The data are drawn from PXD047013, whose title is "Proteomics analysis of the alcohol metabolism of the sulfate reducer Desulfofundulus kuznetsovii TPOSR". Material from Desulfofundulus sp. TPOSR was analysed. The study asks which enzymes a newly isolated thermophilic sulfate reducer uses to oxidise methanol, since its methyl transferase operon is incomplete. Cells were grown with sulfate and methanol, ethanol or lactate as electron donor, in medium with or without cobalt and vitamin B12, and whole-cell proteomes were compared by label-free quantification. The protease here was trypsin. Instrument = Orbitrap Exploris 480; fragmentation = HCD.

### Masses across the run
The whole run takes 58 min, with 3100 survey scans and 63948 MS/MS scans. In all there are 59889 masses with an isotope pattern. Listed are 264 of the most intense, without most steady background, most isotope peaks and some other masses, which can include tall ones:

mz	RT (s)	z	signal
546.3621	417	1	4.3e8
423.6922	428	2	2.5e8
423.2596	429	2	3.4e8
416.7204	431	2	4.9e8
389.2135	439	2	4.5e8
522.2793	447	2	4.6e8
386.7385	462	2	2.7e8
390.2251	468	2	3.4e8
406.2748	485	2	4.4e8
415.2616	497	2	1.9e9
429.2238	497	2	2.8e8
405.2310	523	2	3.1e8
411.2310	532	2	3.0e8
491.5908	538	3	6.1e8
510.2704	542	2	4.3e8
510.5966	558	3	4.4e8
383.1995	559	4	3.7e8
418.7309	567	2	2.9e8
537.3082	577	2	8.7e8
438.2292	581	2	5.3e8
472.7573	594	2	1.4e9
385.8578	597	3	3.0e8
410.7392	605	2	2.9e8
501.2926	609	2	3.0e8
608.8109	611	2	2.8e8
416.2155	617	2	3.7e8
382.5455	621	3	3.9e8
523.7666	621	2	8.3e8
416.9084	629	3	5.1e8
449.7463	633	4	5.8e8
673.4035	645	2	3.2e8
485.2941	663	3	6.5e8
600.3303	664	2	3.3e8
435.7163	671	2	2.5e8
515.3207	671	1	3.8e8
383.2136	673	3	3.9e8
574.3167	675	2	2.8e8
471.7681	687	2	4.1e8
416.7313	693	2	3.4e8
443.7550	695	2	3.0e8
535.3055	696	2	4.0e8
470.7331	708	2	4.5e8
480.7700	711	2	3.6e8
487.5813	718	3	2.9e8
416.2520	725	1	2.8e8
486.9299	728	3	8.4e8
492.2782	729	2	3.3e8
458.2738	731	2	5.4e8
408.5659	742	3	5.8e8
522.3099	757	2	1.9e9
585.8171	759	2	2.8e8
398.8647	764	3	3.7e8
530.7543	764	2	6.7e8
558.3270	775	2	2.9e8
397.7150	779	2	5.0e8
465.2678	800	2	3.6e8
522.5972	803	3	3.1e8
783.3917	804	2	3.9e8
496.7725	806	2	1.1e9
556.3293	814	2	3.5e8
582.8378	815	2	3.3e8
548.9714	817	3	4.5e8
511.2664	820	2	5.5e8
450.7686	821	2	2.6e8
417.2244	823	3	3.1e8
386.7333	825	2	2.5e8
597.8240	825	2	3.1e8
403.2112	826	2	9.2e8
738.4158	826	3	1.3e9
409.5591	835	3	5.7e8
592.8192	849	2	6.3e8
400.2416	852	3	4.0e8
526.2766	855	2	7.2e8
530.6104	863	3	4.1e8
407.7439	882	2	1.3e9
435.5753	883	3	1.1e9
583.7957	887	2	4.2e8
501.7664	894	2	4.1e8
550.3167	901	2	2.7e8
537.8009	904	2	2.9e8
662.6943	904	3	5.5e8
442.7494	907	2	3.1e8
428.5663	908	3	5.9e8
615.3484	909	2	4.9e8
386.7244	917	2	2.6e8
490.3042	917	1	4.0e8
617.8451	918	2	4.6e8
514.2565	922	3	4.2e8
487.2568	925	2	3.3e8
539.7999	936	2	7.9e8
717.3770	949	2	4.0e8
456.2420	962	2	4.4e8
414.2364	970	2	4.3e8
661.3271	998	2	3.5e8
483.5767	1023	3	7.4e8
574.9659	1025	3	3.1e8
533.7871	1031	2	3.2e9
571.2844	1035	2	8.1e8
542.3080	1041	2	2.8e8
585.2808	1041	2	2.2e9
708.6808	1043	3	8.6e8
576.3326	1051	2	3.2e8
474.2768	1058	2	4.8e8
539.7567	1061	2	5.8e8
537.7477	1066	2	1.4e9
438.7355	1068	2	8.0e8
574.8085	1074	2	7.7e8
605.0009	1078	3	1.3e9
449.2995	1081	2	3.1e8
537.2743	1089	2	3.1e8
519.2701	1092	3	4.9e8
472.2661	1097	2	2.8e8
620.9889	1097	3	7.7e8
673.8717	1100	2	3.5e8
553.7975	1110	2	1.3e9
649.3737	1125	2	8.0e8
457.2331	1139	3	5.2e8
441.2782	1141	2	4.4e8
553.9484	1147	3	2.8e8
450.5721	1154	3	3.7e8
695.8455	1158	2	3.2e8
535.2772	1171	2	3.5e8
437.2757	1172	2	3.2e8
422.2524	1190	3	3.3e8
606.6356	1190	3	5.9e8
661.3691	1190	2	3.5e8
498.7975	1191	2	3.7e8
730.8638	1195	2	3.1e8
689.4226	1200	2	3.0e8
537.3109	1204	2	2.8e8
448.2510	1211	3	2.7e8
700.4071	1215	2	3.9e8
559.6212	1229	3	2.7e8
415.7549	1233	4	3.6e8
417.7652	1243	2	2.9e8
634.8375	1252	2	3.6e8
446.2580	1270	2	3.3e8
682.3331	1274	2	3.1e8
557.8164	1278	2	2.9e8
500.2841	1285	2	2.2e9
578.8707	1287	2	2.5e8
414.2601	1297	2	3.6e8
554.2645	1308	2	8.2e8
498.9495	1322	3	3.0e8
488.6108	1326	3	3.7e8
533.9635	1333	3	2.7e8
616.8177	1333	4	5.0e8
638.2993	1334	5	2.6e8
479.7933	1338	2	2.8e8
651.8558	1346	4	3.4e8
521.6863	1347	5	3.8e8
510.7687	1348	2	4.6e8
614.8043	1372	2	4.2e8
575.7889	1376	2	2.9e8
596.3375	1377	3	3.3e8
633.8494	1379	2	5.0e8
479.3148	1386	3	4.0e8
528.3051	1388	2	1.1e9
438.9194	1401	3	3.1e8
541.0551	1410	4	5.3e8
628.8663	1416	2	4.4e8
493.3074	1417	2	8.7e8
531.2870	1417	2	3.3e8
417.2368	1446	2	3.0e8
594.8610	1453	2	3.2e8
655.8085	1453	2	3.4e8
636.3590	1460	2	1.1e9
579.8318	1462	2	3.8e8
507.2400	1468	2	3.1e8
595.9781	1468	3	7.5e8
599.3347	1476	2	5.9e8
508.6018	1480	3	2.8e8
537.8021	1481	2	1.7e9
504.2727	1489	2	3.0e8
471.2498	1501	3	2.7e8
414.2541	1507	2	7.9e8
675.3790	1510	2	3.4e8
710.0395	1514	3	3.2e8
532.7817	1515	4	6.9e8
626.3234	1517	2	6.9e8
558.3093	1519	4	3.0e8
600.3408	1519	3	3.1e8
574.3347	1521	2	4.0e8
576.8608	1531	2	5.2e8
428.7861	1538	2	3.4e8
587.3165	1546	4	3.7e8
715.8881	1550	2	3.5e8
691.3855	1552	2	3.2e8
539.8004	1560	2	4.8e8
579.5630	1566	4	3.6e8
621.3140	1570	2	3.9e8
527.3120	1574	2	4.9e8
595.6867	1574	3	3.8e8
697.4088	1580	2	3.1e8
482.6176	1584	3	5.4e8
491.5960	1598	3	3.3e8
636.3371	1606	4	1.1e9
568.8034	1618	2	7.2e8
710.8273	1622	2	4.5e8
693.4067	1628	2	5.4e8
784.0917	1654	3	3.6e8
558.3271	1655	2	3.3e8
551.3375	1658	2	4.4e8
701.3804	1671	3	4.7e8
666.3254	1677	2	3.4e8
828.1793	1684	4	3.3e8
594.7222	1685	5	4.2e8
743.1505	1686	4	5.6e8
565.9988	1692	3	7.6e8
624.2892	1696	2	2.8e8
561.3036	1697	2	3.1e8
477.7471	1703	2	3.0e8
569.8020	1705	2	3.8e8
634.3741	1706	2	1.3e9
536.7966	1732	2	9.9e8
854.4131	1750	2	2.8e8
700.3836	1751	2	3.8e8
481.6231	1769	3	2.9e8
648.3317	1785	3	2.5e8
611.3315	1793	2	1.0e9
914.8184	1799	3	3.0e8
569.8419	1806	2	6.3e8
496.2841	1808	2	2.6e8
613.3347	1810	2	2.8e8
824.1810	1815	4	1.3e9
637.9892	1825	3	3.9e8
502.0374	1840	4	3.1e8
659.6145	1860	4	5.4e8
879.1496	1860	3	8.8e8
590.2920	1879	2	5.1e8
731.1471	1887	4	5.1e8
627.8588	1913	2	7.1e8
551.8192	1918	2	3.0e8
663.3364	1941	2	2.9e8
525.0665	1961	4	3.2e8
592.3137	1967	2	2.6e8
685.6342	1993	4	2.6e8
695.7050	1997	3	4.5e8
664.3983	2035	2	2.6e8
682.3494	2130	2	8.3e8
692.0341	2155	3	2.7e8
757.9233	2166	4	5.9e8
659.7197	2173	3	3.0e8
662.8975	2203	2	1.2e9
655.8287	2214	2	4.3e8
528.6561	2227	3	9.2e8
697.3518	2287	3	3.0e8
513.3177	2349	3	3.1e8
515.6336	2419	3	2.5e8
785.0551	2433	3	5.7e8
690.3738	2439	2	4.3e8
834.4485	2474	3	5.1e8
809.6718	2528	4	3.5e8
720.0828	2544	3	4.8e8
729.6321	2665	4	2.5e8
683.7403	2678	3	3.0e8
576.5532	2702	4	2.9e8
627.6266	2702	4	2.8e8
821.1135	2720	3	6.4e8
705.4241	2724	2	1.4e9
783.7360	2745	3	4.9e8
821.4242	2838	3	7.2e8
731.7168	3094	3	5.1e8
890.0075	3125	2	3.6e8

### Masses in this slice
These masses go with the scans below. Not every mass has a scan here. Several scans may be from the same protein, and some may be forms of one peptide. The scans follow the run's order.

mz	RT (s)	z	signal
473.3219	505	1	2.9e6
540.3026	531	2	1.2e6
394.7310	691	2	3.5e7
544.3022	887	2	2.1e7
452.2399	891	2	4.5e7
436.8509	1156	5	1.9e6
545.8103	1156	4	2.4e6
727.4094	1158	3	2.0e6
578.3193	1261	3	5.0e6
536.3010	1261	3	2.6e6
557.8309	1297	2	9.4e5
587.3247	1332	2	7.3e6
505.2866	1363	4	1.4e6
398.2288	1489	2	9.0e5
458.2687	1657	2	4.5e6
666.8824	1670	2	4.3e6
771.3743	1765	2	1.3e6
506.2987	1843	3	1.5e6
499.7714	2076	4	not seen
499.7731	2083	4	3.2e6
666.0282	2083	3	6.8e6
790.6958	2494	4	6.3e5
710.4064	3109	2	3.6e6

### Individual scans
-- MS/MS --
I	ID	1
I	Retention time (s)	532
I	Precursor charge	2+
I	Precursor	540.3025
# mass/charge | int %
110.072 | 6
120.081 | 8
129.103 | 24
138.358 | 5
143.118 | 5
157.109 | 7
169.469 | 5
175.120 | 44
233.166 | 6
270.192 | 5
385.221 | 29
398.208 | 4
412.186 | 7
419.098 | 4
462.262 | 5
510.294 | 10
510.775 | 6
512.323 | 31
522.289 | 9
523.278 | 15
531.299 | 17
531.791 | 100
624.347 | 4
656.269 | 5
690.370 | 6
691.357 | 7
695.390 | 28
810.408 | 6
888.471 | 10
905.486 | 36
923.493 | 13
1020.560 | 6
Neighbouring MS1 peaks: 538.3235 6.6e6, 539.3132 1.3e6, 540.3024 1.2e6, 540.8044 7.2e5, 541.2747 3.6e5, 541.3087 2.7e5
Ranking: {"RLDAYASKR": 0.99}
Peak assignments: 157.11 (y1-H2O+); 175.12 (y1+); 270.19 (b2+); 385.22 (b3+); 531.30 (prec-H2O++); 531.79 (prec-NH3++); 624.35 (y5+); 690.37 (b6+); 695.39 (y6+); 810.41 (y7+); 888.47 (b8-NH3+); 905.49 (b8+); 923.49 (y8+)

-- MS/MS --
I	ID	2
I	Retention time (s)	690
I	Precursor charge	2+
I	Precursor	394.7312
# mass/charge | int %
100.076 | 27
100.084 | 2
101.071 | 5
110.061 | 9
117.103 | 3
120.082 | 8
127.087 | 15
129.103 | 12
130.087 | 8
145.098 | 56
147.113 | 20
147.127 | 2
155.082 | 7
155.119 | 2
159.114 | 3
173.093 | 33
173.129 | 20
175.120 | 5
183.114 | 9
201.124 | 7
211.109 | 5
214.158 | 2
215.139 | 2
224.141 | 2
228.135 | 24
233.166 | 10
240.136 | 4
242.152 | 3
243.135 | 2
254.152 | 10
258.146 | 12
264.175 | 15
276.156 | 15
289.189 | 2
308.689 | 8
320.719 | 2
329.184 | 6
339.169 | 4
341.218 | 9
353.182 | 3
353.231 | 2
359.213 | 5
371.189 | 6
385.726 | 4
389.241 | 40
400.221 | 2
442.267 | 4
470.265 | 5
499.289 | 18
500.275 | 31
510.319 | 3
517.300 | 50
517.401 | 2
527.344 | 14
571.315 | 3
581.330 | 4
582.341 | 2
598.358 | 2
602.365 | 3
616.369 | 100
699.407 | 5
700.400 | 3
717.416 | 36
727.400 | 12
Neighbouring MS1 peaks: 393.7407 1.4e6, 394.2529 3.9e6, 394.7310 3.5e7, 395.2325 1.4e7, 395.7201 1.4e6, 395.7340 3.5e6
Ranking: {"ATVQLEK": 0.99}
Peak assignments: 101.07 (immonium Q); 129.10 (y1-H2O+); 130.09 (y1-NH3+); 145.10 (a2+); 147.11 (y1+); 155.08 (b2-H2O+); 173.09 (b2+); 173.13 (int. TV-CO); 183.11 (int. TV-H2O); 201.12 (int. TV); 214.16 (int. QL-CO); 215.14 (int. LE-CO); 228.14 (int. VQ); 242.15 (int. QL); 243.14 (int. LE); 254.15 (b3-H2O+); 258.15 (y2-H2O+); 276.16 (y2+); 308.69 (y5++); 329.18 (int. TVQ); 341.22 (int. VQL); 359.21 (y6++); 385.73 (prec-H2O++); 389.24 (y3+); 400.22 (b4+); 442.27 (int. TVQL); 470.27 (int. VQLE); 499.29 (y4-H2O+); 500.28 (y4-NH3+); 517.30 (y4+); 598.36 (y5-H2O+); 616.37 (y5+); 699.41 (y6-H2O+); 717.42 (y6+)

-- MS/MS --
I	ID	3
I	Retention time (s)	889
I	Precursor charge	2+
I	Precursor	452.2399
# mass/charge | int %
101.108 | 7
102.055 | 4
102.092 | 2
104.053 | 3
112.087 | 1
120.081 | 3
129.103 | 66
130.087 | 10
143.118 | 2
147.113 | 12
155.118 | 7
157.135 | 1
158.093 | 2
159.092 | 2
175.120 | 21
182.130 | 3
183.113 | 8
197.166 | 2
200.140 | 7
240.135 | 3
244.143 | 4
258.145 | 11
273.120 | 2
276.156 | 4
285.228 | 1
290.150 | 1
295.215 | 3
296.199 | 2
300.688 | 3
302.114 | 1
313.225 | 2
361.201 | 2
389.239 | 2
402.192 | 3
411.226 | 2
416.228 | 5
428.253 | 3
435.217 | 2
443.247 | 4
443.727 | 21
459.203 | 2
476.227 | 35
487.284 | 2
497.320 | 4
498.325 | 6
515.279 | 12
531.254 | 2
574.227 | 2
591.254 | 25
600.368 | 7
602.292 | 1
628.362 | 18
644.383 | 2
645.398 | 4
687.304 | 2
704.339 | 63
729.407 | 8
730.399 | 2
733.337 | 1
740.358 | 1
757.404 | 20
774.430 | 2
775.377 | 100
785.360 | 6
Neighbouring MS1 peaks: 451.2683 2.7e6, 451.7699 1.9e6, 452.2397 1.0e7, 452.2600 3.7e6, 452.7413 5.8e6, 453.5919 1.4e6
Ranking: {"KALDWDR": 0.99}
Peak assignments: 101.11 (a1+); 112.09 (immonium R-NH3); 158.09 (y1-NH3+); 159.09 (immonium W); 175.12 (y1+); 182.13 (b2-H2O+); 183.11 (b2-NH3+); 200.14 (b2+); 273.12 (y2-NH3+); 285.23 (a3+); 290.15 (y2+); 295.22 (b3-H2O+); 296.20 (b3-NH3+); 302.11 (int. DW); 313.23 (b3+); 411.23 (b4-NH3+); 428.25 (b4+); 443.73 (prec-NH3++); 459.20 (y3-NH3+); 476.23 (y3+); 574.23 (y4-NH3+); 591.25 (y4+); 704.34 (y5+); 775.38 (y6+)

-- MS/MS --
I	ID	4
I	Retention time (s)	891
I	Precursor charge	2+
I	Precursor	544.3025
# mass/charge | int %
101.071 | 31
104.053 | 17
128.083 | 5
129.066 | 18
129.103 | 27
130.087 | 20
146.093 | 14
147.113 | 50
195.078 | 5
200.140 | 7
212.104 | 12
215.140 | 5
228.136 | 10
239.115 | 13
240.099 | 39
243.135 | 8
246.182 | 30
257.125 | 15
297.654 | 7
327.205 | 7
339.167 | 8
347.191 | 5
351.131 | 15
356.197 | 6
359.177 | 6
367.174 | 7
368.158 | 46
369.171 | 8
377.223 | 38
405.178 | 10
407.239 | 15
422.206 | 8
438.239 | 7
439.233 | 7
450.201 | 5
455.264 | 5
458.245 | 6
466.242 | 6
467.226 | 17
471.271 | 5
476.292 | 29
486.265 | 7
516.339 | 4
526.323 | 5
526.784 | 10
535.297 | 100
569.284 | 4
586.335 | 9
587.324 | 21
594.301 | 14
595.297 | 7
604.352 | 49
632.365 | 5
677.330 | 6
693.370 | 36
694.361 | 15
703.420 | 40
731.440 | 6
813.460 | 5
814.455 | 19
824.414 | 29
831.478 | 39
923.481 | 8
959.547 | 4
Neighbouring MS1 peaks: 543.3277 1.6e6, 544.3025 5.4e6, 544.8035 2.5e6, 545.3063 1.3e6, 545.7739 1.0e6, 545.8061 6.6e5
Ranking: {"QQQVQVMVK": 0.99}
Peak assignments: 101.07 (a1+); 104.05 (immonium M); 129.10 (y1-H2O+); 130.09 (y1-NH3+); 147.11 (y1+); 200.14 (int. QV-CO); 228.14 (int. QV); 239.12 (b2-H2O+); 240.10 (b2-NH3+); 246.18 (y2+); 257.13 (b2+); 327.21 (int. VQV); 356.20 (int. QQV); 359.18 (int. QVM); 367.17 (b3-H2O+); 368.16 (b3-NH3+); 377.22 (y3+); 455.26 (int. QVQV); 458.25 (int. VQVM); 466.24 (b4-H2O+); 467.23 (b4-NH3+); 476.29 (y4+); 535.30 (prec-H2O++); 587.32 (y5-NH3+); 594.30 (b5-H2O+); 604.35 (y5+); 693.37 (b6-H2O+); 694.36 (b6-NH3+); 703.42 (y6+); 814.46 (y7-NH3+); 824.41 (b7-H2O+); 831.48 (y7+); 923.48 (b8-H2O+); 959.55 (y8+)

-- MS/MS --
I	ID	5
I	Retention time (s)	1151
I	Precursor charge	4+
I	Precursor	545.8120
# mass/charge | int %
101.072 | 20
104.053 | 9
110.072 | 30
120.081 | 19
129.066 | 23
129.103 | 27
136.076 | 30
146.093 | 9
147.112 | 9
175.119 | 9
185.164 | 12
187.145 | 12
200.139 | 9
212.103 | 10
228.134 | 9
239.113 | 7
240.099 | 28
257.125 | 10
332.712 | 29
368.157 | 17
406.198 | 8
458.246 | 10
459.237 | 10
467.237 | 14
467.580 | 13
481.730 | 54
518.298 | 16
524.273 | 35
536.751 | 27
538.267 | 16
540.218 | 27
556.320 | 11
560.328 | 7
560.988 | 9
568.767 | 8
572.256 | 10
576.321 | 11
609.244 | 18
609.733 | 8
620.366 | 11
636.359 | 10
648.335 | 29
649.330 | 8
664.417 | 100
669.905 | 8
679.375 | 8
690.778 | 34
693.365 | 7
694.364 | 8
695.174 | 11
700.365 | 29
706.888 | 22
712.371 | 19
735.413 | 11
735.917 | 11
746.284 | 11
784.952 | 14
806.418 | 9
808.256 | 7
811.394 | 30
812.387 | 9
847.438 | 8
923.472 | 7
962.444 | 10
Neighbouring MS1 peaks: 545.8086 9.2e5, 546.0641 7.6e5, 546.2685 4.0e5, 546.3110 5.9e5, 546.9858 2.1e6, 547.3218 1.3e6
Ranking: {"QQQVQVMVKGPGHVPLGHLK": 0.90}
Peak assignments: 101.07 (a1+); 104.05 (immonium M); 110.07 (immonium H); 129.10 (y1-H2O+); 147.11 (y1+); 212.10 (int. GPG); 239.11 (b2-H2O+); 240.10 (b2-NH3+); 257.13 (b2+); 332.71 (y6++); 368.16 (b3-NH3+); 458.25 (int. VQVM); 556.32 (y11++); 576.32 (b16+++); 620.37 (y12++); 664.42 (y6+); 669.91 (y13++); 693.37 (b6-H2O+); 694.36 (b6-NH3+); 700.37 (b13-H2O++); 735.41 (y14++); 735.92 (y14++ M+1); 784.95 (y15++); 923.47 (b8-H2O+)

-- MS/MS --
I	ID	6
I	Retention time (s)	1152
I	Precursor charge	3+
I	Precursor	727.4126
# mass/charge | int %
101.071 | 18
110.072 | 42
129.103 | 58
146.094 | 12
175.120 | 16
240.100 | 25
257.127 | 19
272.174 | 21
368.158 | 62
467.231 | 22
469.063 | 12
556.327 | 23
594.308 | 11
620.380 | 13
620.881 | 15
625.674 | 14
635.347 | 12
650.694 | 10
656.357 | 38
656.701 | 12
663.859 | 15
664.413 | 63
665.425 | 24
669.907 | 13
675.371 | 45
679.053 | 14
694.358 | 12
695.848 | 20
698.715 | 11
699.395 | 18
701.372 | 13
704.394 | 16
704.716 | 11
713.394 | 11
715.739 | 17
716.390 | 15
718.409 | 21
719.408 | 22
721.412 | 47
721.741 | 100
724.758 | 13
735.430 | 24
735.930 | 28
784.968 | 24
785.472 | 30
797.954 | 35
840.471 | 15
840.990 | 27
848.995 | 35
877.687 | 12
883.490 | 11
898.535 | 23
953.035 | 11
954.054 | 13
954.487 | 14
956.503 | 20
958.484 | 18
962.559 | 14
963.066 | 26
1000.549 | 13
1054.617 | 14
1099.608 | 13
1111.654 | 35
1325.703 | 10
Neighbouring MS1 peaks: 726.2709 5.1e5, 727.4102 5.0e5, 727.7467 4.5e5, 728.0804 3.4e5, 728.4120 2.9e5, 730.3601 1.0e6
The same neutral mass as scan 5, at another charge and at about the same time. The peaks in common include scan 5's b2+, y6+, y11++, y12++, y13++, y14++ and y15++.
Ranking: {"QQQVQVMVKGPGHVPLGHLK": 0.99}
Peak assignments: 101.07 (a1+); 110.07 (immonium H); 129.10 (y1-H2O+); 240.10 (b2-NH3+); 257.13 (b2+); 368.16 (b3-NH3+); 467.23 (b4-NH3+); 556.33 (y11++); 594.31 (b5-H2O+); 620.38 (y12++); 620.88 (y12++ M+1); 664.41 (y6+); 669.91 (y13++); 694.36 (b6-NH3+); 721.41 (prec-H2O+++); 721.74 (prec-NH3+++); 735.43 (y14++); 735.93 (y14++ M+1); 784.97 (y15++); 785.47 (y15++ M+1); 840.47 (y16-NH3++); 849.00 (y16++); 883.49 (b17-H2O++); 898.54 (y17++); 954.05 (y18-NH3++); 962.56 (y18++); 963.07 (y18++ M+1); 1054.62 (y10+); 1111.65 (y11+)

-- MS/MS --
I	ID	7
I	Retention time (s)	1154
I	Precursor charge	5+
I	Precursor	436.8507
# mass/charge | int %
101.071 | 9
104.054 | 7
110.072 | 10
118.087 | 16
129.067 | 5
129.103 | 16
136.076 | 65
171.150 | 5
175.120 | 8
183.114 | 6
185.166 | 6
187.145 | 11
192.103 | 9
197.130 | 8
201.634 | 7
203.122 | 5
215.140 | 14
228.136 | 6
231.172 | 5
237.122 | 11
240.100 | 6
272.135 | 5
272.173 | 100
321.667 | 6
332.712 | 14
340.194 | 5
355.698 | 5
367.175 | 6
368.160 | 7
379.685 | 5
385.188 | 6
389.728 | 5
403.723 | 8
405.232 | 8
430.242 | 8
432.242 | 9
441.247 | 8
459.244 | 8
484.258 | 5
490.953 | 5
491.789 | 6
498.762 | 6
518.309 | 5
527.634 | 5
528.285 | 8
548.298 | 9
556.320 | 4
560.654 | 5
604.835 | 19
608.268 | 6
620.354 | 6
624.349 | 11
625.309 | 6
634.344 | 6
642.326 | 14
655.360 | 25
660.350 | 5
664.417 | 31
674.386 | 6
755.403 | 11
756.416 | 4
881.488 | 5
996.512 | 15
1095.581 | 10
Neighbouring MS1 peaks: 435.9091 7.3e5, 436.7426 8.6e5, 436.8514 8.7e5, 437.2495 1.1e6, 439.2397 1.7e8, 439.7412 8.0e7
Same neutral mass as scan 5, at another charge and at about the same time. Shared peaks include that scan's y6+, y6++ and y11++.
Ranking: {"QQQVQVMVKGPGHVPLGHLK": 0.60, "none of these": 0.40}
Peak assignments: 101.07 (a1+); 104.05 (immonium M); 110.07 (immonium H); 129.10 (y1-H2O+); 240.10 (b2-NH3+); 332.71 (y6++); 367.18 (b3-H2O+); 368.16 (b3-NH3+); 385.19 (b3+); 484.26 (b4+); 556.32 (y11++); 664.42 (y6+)

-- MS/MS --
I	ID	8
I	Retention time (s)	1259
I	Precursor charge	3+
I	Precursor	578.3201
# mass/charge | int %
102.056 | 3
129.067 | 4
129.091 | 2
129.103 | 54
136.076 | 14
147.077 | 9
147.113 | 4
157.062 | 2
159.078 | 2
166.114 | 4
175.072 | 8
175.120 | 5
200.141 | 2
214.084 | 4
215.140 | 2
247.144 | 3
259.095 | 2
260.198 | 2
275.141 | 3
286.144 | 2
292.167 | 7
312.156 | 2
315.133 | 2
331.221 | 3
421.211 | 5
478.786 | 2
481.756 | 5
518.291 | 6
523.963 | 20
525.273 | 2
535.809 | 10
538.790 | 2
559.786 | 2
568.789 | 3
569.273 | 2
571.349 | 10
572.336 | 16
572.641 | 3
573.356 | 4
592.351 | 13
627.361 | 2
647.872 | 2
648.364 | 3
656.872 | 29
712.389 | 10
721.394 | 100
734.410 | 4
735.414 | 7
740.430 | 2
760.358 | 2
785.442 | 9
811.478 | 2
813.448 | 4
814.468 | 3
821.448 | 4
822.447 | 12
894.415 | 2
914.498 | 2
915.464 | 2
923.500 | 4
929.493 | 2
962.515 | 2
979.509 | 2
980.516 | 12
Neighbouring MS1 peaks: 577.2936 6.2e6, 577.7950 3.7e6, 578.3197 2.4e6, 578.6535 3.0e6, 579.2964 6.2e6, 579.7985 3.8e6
Ranking: {"YKEEINGAALALERR": 0.99}
Peak assignments: 102.06 (immonium E); 129.07 (int. GA); 136.08 (immonium Y); 166.11 (y2++); 175.12 (y1+); 259.10 (int. EE); 275.14 (b2-NH3+); 292.17 (b2+); 331.22 (y2+); 421.21 (b3+); 478.79 (y9++); 523.96 (y14+++); 535.81 (y10++); 572.64 (prec-NH3+++); 592.35 (y11++); 627.36 (y5-NH3+); 647.87 (y12-H2O++); 648.36 (y12-NH3++); 656.87 (y12++); 712.39 (y13-H2O++); 721.39 (y13++); 760.36 (b6-NH3+); 785.44 (y14++); 811.48 (y7-NH3+)
Further peaks fit a co-eluting peptide: SSGTSYPDVLK [z=2] - 147.11 (y1+); 175.07 (b2+); 260.20 (y2+); 571.35 (y5+); 734.41 (y6+); 821.45 (y7+); 979.51 (y9+)

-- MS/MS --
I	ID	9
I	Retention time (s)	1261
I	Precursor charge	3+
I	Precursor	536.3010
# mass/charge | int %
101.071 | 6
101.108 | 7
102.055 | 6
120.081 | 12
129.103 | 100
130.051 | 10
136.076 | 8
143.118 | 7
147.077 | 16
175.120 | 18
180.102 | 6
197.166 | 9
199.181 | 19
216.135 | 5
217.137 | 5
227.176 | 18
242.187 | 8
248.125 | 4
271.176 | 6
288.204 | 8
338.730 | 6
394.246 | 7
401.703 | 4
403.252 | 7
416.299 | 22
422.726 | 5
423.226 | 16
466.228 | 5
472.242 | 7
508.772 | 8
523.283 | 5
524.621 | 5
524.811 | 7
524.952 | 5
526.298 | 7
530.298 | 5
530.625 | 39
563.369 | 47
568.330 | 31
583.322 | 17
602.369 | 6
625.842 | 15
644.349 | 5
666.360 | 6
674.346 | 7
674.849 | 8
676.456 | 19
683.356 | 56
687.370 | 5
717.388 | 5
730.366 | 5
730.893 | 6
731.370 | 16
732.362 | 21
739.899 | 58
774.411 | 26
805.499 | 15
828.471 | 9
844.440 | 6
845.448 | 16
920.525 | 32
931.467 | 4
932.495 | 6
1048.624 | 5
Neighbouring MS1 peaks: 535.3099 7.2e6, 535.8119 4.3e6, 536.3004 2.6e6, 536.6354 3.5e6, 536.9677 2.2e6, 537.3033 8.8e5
Ranking: {"KLDDSKDELFKLR": 0.99}
Peak assignments: 101.11 (a1+); 102.06 (immonium E); 120.08 (immonium F); 175.12 (y1+); 216.14 (int. SK); 242.19 (b2+); 271.18 (y2-NH3+); 288.20 (y2+); 338.73 (y5++); 394.25 (y6-H2O++); 401.70 (b7++); 403.25 (y6++); 416.30 (y3+); 466.23 (b8++); 472.24 (b4+); 524.81 (y8++); 530.30 (prec-H2O+++); 530.63 (prec-NH3+++); 563.37 (y4+); 568.33 (y9++); 625.84 (y10++); 674.35 (y11-H2O++); 674.85 (y11-NH3++); 676.46 (y5+); 683.36 (y11++); 687.37 (b6+); 730.89 (y12-H2O++); 739.90 (y12++); 805.50 (y6+); 920.53 (y7+); 1048.62 (y8+)

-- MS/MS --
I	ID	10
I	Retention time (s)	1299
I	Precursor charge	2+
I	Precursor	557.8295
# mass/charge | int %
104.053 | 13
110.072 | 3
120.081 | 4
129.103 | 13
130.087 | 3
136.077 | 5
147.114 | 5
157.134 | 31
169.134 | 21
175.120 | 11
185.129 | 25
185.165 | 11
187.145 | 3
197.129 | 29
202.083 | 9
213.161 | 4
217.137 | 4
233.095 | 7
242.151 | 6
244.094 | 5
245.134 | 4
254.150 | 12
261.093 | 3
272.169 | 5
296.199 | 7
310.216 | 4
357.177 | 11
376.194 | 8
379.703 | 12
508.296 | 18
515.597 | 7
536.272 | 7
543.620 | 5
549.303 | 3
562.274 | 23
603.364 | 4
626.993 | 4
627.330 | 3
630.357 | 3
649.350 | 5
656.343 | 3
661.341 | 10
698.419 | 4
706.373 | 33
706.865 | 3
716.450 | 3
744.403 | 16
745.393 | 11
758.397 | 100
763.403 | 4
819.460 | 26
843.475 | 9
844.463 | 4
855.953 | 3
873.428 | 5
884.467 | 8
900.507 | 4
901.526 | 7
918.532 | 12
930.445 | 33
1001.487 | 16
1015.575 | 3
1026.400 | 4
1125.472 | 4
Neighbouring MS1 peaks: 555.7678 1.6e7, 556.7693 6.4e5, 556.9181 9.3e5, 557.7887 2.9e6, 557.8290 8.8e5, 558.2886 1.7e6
Ranking: {"VPVIGITGSSGK": 0.99}
Peak assignments: 129.10 (y1-H2O+); 130.09 (y1-NH3+); 147.11 (y1+); 169.13 (a2+); 197.13 (b2+); 296.20 (b3+); 310.22 (int. PVI); 508.30 (y11++); 536.27 (y6+); 649.35 (y7+); 706.37 (y8+); 819.46 (y9+); 900.51 (y10-H2O+); 918.53 (y10+); 1015.58 (y11+)

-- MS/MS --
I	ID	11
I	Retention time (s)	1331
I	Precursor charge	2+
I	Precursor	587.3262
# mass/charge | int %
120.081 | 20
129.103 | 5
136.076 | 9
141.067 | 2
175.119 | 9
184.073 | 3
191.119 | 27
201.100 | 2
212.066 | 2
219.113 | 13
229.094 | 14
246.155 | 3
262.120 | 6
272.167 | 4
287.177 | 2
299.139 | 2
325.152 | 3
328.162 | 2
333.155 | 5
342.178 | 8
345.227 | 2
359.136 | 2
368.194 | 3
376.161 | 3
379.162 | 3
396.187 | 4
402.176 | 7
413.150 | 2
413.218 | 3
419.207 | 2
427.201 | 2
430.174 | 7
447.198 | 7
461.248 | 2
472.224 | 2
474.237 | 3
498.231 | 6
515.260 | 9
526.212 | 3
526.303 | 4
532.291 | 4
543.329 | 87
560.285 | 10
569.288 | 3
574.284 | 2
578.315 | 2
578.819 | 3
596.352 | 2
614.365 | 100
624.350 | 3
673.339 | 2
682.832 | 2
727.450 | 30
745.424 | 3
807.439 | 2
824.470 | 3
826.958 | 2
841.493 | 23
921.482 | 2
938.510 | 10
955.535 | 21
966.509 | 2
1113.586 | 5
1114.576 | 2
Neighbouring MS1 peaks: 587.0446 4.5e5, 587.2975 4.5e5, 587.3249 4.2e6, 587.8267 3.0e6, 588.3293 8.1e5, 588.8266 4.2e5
Ranking: {"AFNNLAPTVAR": 0.99}
Peak assignments: 120.08 (immonium F); 175.12 (y1+); 191.12 (a2+); 201.10 (b2-H2O+); 219.11 (b2+); 229.09 (int. NN); 246.16 (y2+); 262.12 (int. FN); 272.17 (y5++); 333.16 (b3+); 342.18 (int. NNL); 345.23 (y3+); 376.16 (int. FNN); 413.22 (int. NNLA); 419.21 (a4+); 430.17 (b4-NH3+); 447.20 (b4+); 526.30 (y5-NH3+); 532.29 (a5+); 543.33 (y5+); 560.29 (b5+); 578.32 (prec-H2O++); 578.82 (prec-H2O++ M+1); 596.35 (y6-H2O+); 614.37 (y6+); 727.45 (y7+); 824.47 (y8-NH3+); 841.49 (y8+); 938.51 (y9-NH3+); 955.54 (y9+)

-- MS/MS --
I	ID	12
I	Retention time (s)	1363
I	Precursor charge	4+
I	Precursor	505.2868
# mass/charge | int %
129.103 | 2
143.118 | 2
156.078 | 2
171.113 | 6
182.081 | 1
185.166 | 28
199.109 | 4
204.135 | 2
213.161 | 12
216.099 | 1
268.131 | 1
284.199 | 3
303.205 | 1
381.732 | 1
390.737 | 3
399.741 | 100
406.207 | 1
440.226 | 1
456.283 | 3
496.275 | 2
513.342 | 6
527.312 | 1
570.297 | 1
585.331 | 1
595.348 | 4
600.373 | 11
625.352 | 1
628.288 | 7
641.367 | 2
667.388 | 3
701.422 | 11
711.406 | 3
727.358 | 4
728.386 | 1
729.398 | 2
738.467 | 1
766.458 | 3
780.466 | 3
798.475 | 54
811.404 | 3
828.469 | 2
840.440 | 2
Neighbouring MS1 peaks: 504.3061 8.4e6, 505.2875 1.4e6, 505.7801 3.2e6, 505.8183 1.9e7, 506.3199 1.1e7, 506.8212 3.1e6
Ranking: {"LARPTGAVITNIGEAHIER": 0.90}
Peak assignments: 406.21 (y7++); 570.30 (y10++); 595.35 (b12-H2O++); 625.35 (y5+); 667.39 (b7+); 738.47 (a8+); 766.46 (b8+); 811.40 (y7+)
Further peaks fit a co-eluting peptide: VLPTSPLVGK [z=2] - 204.14 (y2+); 213.16 (b2+); 303.21 (y3+); 513.34 (y5+); 600.37 (y6+); 701.42 (y7+); 798.48 (y8+)

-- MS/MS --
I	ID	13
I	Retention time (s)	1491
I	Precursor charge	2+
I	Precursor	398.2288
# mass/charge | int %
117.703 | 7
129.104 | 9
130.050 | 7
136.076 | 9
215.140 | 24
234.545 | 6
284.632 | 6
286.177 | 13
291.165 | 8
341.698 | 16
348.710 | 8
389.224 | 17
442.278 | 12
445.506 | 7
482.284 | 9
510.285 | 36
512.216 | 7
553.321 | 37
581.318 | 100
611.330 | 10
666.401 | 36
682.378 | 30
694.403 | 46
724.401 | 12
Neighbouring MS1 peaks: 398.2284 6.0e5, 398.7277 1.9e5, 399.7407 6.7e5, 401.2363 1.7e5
Ranking: {"ELGIHRA": 0.60, "none of these": 0.40}
Peak assignments: 215.14 (a2+); 389.22 (prec-H2O++); 553.32 (y5+); 666.40 (y6+)

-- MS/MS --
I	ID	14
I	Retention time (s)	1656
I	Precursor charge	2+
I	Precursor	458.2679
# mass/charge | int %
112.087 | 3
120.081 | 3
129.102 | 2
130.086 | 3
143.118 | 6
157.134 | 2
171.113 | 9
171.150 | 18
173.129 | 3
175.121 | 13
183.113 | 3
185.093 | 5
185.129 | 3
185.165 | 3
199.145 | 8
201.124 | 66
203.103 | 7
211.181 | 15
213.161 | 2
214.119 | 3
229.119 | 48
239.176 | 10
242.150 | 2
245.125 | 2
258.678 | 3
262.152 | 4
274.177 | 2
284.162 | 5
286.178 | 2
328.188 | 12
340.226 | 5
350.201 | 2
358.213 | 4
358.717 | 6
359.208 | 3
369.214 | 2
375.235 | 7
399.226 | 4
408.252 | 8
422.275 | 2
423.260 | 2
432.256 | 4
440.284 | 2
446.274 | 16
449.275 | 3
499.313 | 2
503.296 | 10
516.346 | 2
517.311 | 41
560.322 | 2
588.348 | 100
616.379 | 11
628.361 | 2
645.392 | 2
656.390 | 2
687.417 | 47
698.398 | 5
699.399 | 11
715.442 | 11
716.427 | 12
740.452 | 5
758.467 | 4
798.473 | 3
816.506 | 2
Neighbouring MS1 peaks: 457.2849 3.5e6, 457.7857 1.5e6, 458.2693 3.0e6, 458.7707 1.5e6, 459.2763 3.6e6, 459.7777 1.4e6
Ranking: {"DLVAAALSR": 0.99}
Peak assignments: 112.09 (immonium R-NH3); 143.12 (int. VA-CO); 157.13 (int. AL-CO); 171.11 (int. VA); 175.12 (y1+); 185.13 (int. AL); 185.17 (int. LV-CO); 201.12 (a2+); 213.16 (int. LV); 214.12 (int. AAA); 229.12 (b2+); 242.15 (int. VAA); 245.13 (y2-NH3+); 262.15 (y2+); 328.19 (b3+); 358.21 (y3-NH3+); 375.24 (y3+); 399.23 (b4+); 446.27 (y4+); 517.31 (y5+); 588.35 (y6+); 687.42 (y7+)

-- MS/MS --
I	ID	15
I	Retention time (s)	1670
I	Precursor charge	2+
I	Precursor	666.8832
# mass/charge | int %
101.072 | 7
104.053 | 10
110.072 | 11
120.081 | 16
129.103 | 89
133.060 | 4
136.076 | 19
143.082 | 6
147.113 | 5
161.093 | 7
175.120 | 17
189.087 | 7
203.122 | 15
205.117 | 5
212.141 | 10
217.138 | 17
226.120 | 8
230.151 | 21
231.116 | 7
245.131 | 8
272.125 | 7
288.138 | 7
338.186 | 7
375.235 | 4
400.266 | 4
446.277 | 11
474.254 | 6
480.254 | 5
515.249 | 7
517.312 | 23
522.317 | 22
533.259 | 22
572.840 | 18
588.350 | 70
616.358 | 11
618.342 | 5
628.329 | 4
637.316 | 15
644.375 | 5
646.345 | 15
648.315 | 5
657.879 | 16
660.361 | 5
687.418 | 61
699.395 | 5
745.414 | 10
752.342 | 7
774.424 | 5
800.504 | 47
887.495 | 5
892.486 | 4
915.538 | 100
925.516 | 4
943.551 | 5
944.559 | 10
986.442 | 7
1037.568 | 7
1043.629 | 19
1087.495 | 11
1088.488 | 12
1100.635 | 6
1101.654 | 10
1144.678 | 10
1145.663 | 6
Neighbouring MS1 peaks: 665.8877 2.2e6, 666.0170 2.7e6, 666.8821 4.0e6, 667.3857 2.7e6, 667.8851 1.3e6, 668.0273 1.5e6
Relative to scan 14, the neutral mass is about 417.23 Da heavier. Recurring here: scan 14's y1+, y3+, y4+, y5+, y6+ and y7+. Shifted by that mass: that scan's b2+ to 646.35 (b6+ here), b3+ to 745.41 (b7+ here).
Ranking: {"TSTKDLVAAALSR": 0.99}
Peak assignments: 143.08 (int. AA); 161.09 (a2+); 175.12 (y1+); 189.09 (b2+); 212.14 (int. TK-H2O); 230.15 (int. TK); 272.13 (b3-H2O+); 375.24 (y3+); 446.28 (y4+); 515.25 (b5-H2O+); 517.31 (y5+); 522.32 (y10++); 533.26 (b5+); 572.84 (y11++); 588.35 (y6+); 616.36 (y12++); 628.33 (b6-H2O+); 646.35 (b6+); 657.88 (prec-H2O++); 687.42 (y7+); 745.41 (b7+); 800.50 (y8+); 887.50 (b9+); 915.54 (y9+); 1043.63 (y10+); 1144.68 (y11+)

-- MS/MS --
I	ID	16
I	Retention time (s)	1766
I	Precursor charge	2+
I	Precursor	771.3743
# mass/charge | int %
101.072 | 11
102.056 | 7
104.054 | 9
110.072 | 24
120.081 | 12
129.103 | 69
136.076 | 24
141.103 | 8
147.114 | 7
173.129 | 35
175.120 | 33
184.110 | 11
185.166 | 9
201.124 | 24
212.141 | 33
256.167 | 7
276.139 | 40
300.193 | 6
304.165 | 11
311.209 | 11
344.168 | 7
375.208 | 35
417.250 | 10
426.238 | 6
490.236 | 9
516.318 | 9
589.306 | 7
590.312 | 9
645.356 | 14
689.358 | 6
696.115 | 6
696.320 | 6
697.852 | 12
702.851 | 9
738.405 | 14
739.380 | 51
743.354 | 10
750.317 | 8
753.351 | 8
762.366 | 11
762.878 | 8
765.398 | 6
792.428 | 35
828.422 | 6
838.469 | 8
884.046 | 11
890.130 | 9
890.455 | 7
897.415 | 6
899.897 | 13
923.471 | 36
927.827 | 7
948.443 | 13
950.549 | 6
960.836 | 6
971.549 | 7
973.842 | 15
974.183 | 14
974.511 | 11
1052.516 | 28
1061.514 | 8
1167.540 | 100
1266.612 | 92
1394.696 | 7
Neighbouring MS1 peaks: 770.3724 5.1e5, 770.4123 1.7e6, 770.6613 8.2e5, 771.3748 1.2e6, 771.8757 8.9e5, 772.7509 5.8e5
Ranking: {"M(+15.99)KVDEMFEVIER": 0.99}
Peak assignments: 102.06 (immonium E); 104.05 (immonium M); 120.08 (immonium F); 175.12 (y1+); 212.14 (b2-CH4SO+); 276.14 (b2+); 304.17 (y2+); 311.21 (b3-CH4SO+); 375.21 (b3+); 417.25 (y3+); 426.24 (b4-CH4SO+); 490.24 (b4+); 516.32 (y4+); 645.36 (y5+); 697.85 (y11++); 750.32 (b6+); 762.37 (prec-H2O++); 792.43 (y6+); 923.47 (y7+); 1052.52 (y8+); 1167.54 (y9+); 1266.61 (y10+); 1394.70 (y11+)

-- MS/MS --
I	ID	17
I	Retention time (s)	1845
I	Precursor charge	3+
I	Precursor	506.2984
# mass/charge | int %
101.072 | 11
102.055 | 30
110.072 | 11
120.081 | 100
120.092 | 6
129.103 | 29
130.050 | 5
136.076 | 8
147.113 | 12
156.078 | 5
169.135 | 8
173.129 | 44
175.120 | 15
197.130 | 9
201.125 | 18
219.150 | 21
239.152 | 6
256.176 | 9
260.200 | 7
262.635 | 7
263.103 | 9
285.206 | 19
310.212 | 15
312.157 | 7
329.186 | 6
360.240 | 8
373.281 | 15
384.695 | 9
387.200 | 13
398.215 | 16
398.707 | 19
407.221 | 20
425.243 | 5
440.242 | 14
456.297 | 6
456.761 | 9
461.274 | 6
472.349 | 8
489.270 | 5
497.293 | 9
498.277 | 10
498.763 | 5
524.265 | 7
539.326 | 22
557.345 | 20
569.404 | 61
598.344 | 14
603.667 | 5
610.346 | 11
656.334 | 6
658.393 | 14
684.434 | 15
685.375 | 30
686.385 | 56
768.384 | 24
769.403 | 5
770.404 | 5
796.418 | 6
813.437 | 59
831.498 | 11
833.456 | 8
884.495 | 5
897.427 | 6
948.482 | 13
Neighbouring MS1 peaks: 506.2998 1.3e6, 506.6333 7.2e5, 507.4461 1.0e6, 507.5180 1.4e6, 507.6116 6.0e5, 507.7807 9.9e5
Ranking: {"VRISTEFDPVLLK": 0.99}
Peak assignments: 102.06 (immonium E); 120.08 (immonium F); 129.10 (y1-H2O+); 147.11 (y1+); 239.15 (b2-NH3+); 256.18 (b2+); 260.20 (y2+); 285.21 (y5++); 310.21 (int. PVL); 312.16 (int. DPV); 373.28 (y3+); 425.24 (int. DPVL); 456.30 (b4+); 472.35 (y4+); 539.33 (b5-H2O+); 557.35 (b5+); 569.40 (y5+); 658.39 (a6+); 684.43 (y6+); 686.39 (b6+); 831.50 (y7+); 833.46 (b7+); 948.48 (b8+)

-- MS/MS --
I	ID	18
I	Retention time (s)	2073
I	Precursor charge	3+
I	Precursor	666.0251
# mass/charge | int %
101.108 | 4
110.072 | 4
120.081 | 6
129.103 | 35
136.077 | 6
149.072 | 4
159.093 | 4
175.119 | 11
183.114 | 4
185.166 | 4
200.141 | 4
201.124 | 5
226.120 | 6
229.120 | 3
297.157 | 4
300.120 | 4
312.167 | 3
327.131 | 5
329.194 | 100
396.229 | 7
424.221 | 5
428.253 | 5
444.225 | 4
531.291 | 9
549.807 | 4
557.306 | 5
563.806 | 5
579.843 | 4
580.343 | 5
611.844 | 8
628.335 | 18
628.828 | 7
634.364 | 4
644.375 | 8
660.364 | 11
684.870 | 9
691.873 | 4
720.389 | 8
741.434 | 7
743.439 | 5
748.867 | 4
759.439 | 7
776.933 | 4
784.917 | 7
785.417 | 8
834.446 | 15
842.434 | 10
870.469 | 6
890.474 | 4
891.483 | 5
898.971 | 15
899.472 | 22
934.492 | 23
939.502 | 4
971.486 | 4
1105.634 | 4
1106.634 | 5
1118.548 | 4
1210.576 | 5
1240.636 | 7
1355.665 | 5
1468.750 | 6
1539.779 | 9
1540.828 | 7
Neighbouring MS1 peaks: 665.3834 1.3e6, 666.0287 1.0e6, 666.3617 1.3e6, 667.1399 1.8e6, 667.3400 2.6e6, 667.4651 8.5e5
Compared with scan 3, this peptide measures about 1092.59 Da heavier. Shared peaks include that scan's b2+, b4+ and y1+.
Ranking: {"KALDWDRQIELALDPGR": 0.90}
Peak assignments: 101.11 (a1+); 159.09 (immonium W); 175.12 (y1+); 183.11 (b2-NH3+); 200.14 (b2+); 201.12 (int. LD-CO); 229.12 (int. LD); 312.17 (y3-NH3+); 329.19 (y3+); 428.25 (b4+); 444.23 (y4+); 557.31 (y5+); 563.81 (b9++); 634.36 (y11++); 684.87 (b11++); 691.87 (y12++); 720.39 (b12++); 741.43 (y7+); 776.93 (b13++); 784.92 (y13++); 785.42 (y13++ M+1); 834.45 (b14++); 842.43 (y14++); 870.47 (y8+); 898.97 (y15++); 899.47 (y15++ M+1); 934.49 (y16++)

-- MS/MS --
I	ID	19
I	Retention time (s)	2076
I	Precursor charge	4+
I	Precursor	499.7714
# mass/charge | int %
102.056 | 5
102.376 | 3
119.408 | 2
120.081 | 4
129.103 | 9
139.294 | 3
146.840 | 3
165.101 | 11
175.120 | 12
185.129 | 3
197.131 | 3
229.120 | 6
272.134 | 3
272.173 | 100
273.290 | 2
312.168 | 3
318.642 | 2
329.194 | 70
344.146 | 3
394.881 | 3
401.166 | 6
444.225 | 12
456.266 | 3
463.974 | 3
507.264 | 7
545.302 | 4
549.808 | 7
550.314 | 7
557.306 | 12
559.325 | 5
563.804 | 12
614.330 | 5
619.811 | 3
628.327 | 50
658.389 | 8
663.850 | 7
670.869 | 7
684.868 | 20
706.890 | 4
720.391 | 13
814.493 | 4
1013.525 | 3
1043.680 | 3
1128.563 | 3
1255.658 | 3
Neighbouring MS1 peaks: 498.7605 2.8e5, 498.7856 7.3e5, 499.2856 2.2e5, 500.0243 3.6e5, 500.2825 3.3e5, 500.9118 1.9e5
Same neutral mass as scan 18, in a different charge state and at about the same time. The peaks in common include scan 18's b9++, b11++, b12++, y1+, y3+, y4+ and y5+.
Ranking: {"KALDWDRQIELALDPGR": 0.99}
Peak assignments: 102.06 (immonium E); 165.10 (y3++); 175.12 (y1+); 185.13 (int. AL); 229.12 (int. LD); 272.13 (int. DR); 312.17 (y3-NH3+); 329.19 (y3+); 444.23 (y4+); 507.26 (b8++); 557.31 (y5+); 563.80 (b9++); 614.33 (b5+); 619.81 (b10-NH3++); 628.33 (b10++); 684.87 (b11++); 720.39 (b12++); 1013.53 (b8+); 1255.66 (b10+)

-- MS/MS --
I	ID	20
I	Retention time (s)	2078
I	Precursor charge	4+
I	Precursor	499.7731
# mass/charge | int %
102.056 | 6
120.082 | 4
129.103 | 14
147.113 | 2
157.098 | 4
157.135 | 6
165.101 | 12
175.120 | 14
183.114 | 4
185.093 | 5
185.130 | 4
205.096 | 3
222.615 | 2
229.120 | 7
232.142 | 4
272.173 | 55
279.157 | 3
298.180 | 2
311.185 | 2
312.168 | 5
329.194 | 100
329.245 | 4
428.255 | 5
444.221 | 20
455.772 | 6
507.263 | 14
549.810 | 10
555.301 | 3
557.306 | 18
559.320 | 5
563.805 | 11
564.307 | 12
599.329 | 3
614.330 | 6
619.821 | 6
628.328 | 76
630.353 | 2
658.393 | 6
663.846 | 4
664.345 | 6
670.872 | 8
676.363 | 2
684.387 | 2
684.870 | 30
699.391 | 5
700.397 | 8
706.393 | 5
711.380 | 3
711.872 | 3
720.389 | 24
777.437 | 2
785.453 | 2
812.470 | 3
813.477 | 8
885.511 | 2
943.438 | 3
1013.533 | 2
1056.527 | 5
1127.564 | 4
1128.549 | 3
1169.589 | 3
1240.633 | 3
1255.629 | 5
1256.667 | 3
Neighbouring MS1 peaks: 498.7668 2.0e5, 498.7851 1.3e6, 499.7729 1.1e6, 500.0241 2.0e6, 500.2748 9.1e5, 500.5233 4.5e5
Same precursor as scan 19 and at about the same time. Recurring here: that scan's b10++, b11++, b12++, y1+, y3+, y3++, y4+ and y5+.
Ranking: {"KALDWDRQIELALDPGR": 0.99}
Peak assignments: 102.06 (immonium E); 157.14 (int. AL-CO); 165.10 (y3++); 175.12 (y1+); 183.11 (b2-NH3+); 185.13 (int. AL); 222.62 (y4++); 229.12 (int. LD); 232.14 (y2+); 279.16 (y5++); 311.19 (y3-H2O+); 312.17 (y3-NH3+); 329.19 (y3+); 428.26 (b4+); 444.22 (y4+); 507.26 (b8++); 557.31 (y5+); 563.81 (b9++); 564.31 (b9++ M+1); 614.33 (b5+); 628.33 (b10++); 676.36 (b11-NH3++); 684.87 (b11++); 711.38 (b12-H2O++); 711.87 (b12-NH3++); 720.39 (b12++)

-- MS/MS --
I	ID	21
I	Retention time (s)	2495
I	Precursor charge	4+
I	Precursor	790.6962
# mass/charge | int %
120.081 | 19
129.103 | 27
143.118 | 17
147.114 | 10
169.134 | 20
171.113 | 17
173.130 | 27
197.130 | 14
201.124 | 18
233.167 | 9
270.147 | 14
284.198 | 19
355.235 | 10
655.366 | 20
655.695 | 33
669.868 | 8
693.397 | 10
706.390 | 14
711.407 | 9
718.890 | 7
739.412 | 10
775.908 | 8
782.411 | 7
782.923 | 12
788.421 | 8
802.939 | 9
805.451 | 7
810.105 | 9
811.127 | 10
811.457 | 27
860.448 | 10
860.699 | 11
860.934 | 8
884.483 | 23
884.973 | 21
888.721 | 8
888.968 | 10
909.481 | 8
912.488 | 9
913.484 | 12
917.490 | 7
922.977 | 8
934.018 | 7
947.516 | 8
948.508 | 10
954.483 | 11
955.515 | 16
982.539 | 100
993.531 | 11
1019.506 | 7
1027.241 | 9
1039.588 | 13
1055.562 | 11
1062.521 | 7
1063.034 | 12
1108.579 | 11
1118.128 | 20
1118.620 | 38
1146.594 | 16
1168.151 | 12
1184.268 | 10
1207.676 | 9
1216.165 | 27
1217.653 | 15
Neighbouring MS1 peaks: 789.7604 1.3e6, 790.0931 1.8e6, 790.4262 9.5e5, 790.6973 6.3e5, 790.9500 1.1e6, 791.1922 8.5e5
Ranking: {"AVLAATTTPVGTLPVYQALAEAREKYGAAVK": 0.90}
Peak assignments: 129.10 (y1-H2O+); 143.12 (a2+); 147.11 (y1+); 171.11 (b2+); 284.20 (b3+); 355.24 (b4+); 655.37 (y18+++); 655.70 (y18+++ M+1); 711.41 (b8-H2O+); 802.94 (y15++); 811.13 (y23+++); 811.46 (y23+++ M+1); 884.48 (y16++); 934.02 (y17++); 948.51 (b28+++); 982.54 (b11+); 1118.13 (y21++); 1118.62 (y21++ M+1); 1207.68 (y23-NH3++); 1216.17 (y23++)

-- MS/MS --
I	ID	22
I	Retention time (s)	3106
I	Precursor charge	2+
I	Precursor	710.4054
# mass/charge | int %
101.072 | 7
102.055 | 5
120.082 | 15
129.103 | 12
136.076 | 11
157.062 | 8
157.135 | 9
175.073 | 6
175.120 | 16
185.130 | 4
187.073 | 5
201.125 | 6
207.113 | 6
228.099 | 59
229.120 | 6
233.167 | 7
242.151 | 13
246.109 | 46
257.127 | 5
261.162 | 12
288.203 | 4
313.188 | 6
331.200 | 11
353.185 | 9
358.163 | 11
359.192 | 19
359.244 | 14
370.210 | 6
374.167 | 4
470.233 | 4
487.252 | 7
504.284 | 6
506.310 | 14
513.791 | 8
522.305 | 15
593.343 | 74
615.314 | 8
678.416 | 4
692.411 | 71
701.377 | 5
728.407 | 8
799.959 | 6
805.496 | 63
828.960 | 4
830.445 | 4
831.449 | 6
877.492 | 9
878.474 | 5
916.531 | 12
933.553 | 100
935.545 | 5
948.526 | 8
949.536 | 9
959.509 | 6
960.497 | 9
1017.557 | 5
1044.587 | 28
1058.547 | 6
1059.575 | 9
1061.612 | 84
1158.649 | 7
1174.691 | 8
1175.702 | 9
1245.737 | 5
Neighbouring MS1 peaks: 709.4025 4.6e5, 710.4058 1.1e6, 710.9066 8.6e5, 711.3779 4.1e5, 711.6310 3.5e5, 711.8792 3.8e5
Ranking: {"SSALQQLVSFALR": 0.99}
Peak assignments: 101.07 (immonium Q); 120.08 (immonium F); 157.06 (b2-H2O+); 157.14 (int. AL-CO); 175.07 (b2+); 175.12 (y1+); 185.13 (int. AL); 228.10 (b3-H2O+); 242.15 (int. LQ); 246.11 (b3+); 257.13 (int. QQ); 288.20 (y2+); 313.19 (int. ALQ); 331.20 (a4+); 359.19 (b4+); 359.24 (y3+); 370.21 (int. LQQ); 470.23 (b5-NH3+); 487.25 (b5+); 506.31 (y4+); 522.31 (y9-H2O++); 593.34 (y5+); 615.31 (b6+); 692.41 (y6+); 805.50 (y7+); 916.53 (y8-NH3+); 933.55 (y8+); 1044.59 (y9-NH3+); 1061.61 (y9+); 1174.69 (y10+); 1175.70 (y10+ M+1); 1245.74 (y11+)

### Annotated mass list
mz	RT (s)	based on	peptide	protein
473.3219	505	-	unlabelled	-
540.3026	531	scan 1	RLDAYASKR	Uncharacterized protein family (UPF0175) (A0A1M6JJN1)
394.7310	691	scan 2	ATVQLEK	Phosphomethylpyrimidine synthase (A0A1M6M6L5)
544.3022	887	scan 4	QQQVQVMVK	Phosphomethylpyrimidine synthase (A0A1M6M6L5)
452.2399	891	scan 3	KALDWDR	Phosphomethylpyrimidine synthase (A0A1M6M6L5)
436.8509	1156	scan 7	QQQVQVMVKGPGHVPLGHLK (uncertain)	Phosphomethylpyrimidine synthase (A0A1M6M6L5), if the peptide is right
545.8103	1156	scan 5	QQQVQVMVKGPGHVPLGHLK	Phosphomethylpyrimidine synthase (A0A1M6M6L5)
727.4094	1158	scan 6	QQQVQVMVKGPGHVPLGHLK	Phosphomethylpyrimidine synthase (A0A1M6M6L5)
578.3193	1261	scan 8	YKEEINGAALALERR	Wadjet protein JetD C-terminal domain-containing protein (A0A1M6INT8)
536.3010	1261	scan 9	KLDDSKDELFKLR	rpmC
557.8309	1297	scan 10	VPVIGITGSSGK	murF
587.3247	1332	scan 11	AFNNLAPTVAR	Wadjet protein JetD C-terminal domain-containing protein (A0A1M6INT8)
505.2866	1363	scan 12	LARPTGAVITNIGEAHIER	murF
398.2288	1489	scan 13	ELGIHRA (uncertain)	a variant or close relative of rpmC, if the peptide is right
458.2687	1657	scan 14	DLVAAALSR	murF
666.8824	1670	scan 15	TSTKDLVAAALSR	murF
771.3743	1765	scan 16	M(+15.99)KVDEMFEVIER	Phosphomethylpyrimidine synthase (A0A1M6M6L5)
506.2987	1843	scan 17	VRISTEFDPVLLK	Uncharacterized protein family (UPF0175) (A0A1M6JJN1)
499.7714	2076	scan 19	KALDWDRQIELALDPGR	Phosphomethylpyrimidine synthase (A0A1M6M6L5)
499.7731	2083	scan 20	KALDWDRQIELALDPGR	Phosphomethylpyrimidine synthase (A0A1M6M6L5)
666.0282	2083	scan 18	KALDWDRQIELALDPGR	Phosphomethylpyrimidine synthase (A0A1M6M6L5)
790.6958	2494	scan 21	AVLAATTTPVGTLPVYQALAEAREKYGAAVK	Phosphomethylpyrimidine synthase (A0A1M6M6L5)
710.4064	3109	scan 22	SSALQQLVSFALR	Uncharacterized protein family (UPF0175) (A0A1M6JJN1)

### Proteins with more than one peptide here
- Scans 1, 17 and 22: 3 peptides of Uncharacterized protein family (UPF0175) (SAMN02745219_02624, A0A1M6JJN1, Desulfofundulus thermosubterraneus). These scans cover residues 5-26 and 31-43 of its 109 residues.
- Scans 2, 3, 4, 5, 6, 16, 18, 19, 20 and 21: 7 peptides of Phosphomethylpyrimidine synthase (SAMN02745219_03344, A0A1M6M6L5, Desulfofundulus thermosubterraneus). These scans cover residues 110-152, 258-284 and 377-393 of its 432 residues. Scan 7 may belong here too.
- Scans 8 and 11: 2 peptides of Wadjet protein JetD C-terminal domain-containing protein (SAMN02745219_02382, A0A1M6INT8, Desulfofundulus thermosubterraneus). These scans cover residues 56-70 and 190-200 of its 436 residues.
- Scans 10, 12, 14 and 15: 4 peptides of UDP-N-acetylmuramoyl-tripeptide--D-alanyl-D-alanine ligase (murF, A0A1M6CD42, Desulfofundulus thermosubterraneus). These scans cover residues 105-129 and 178-196 of its 456 residues.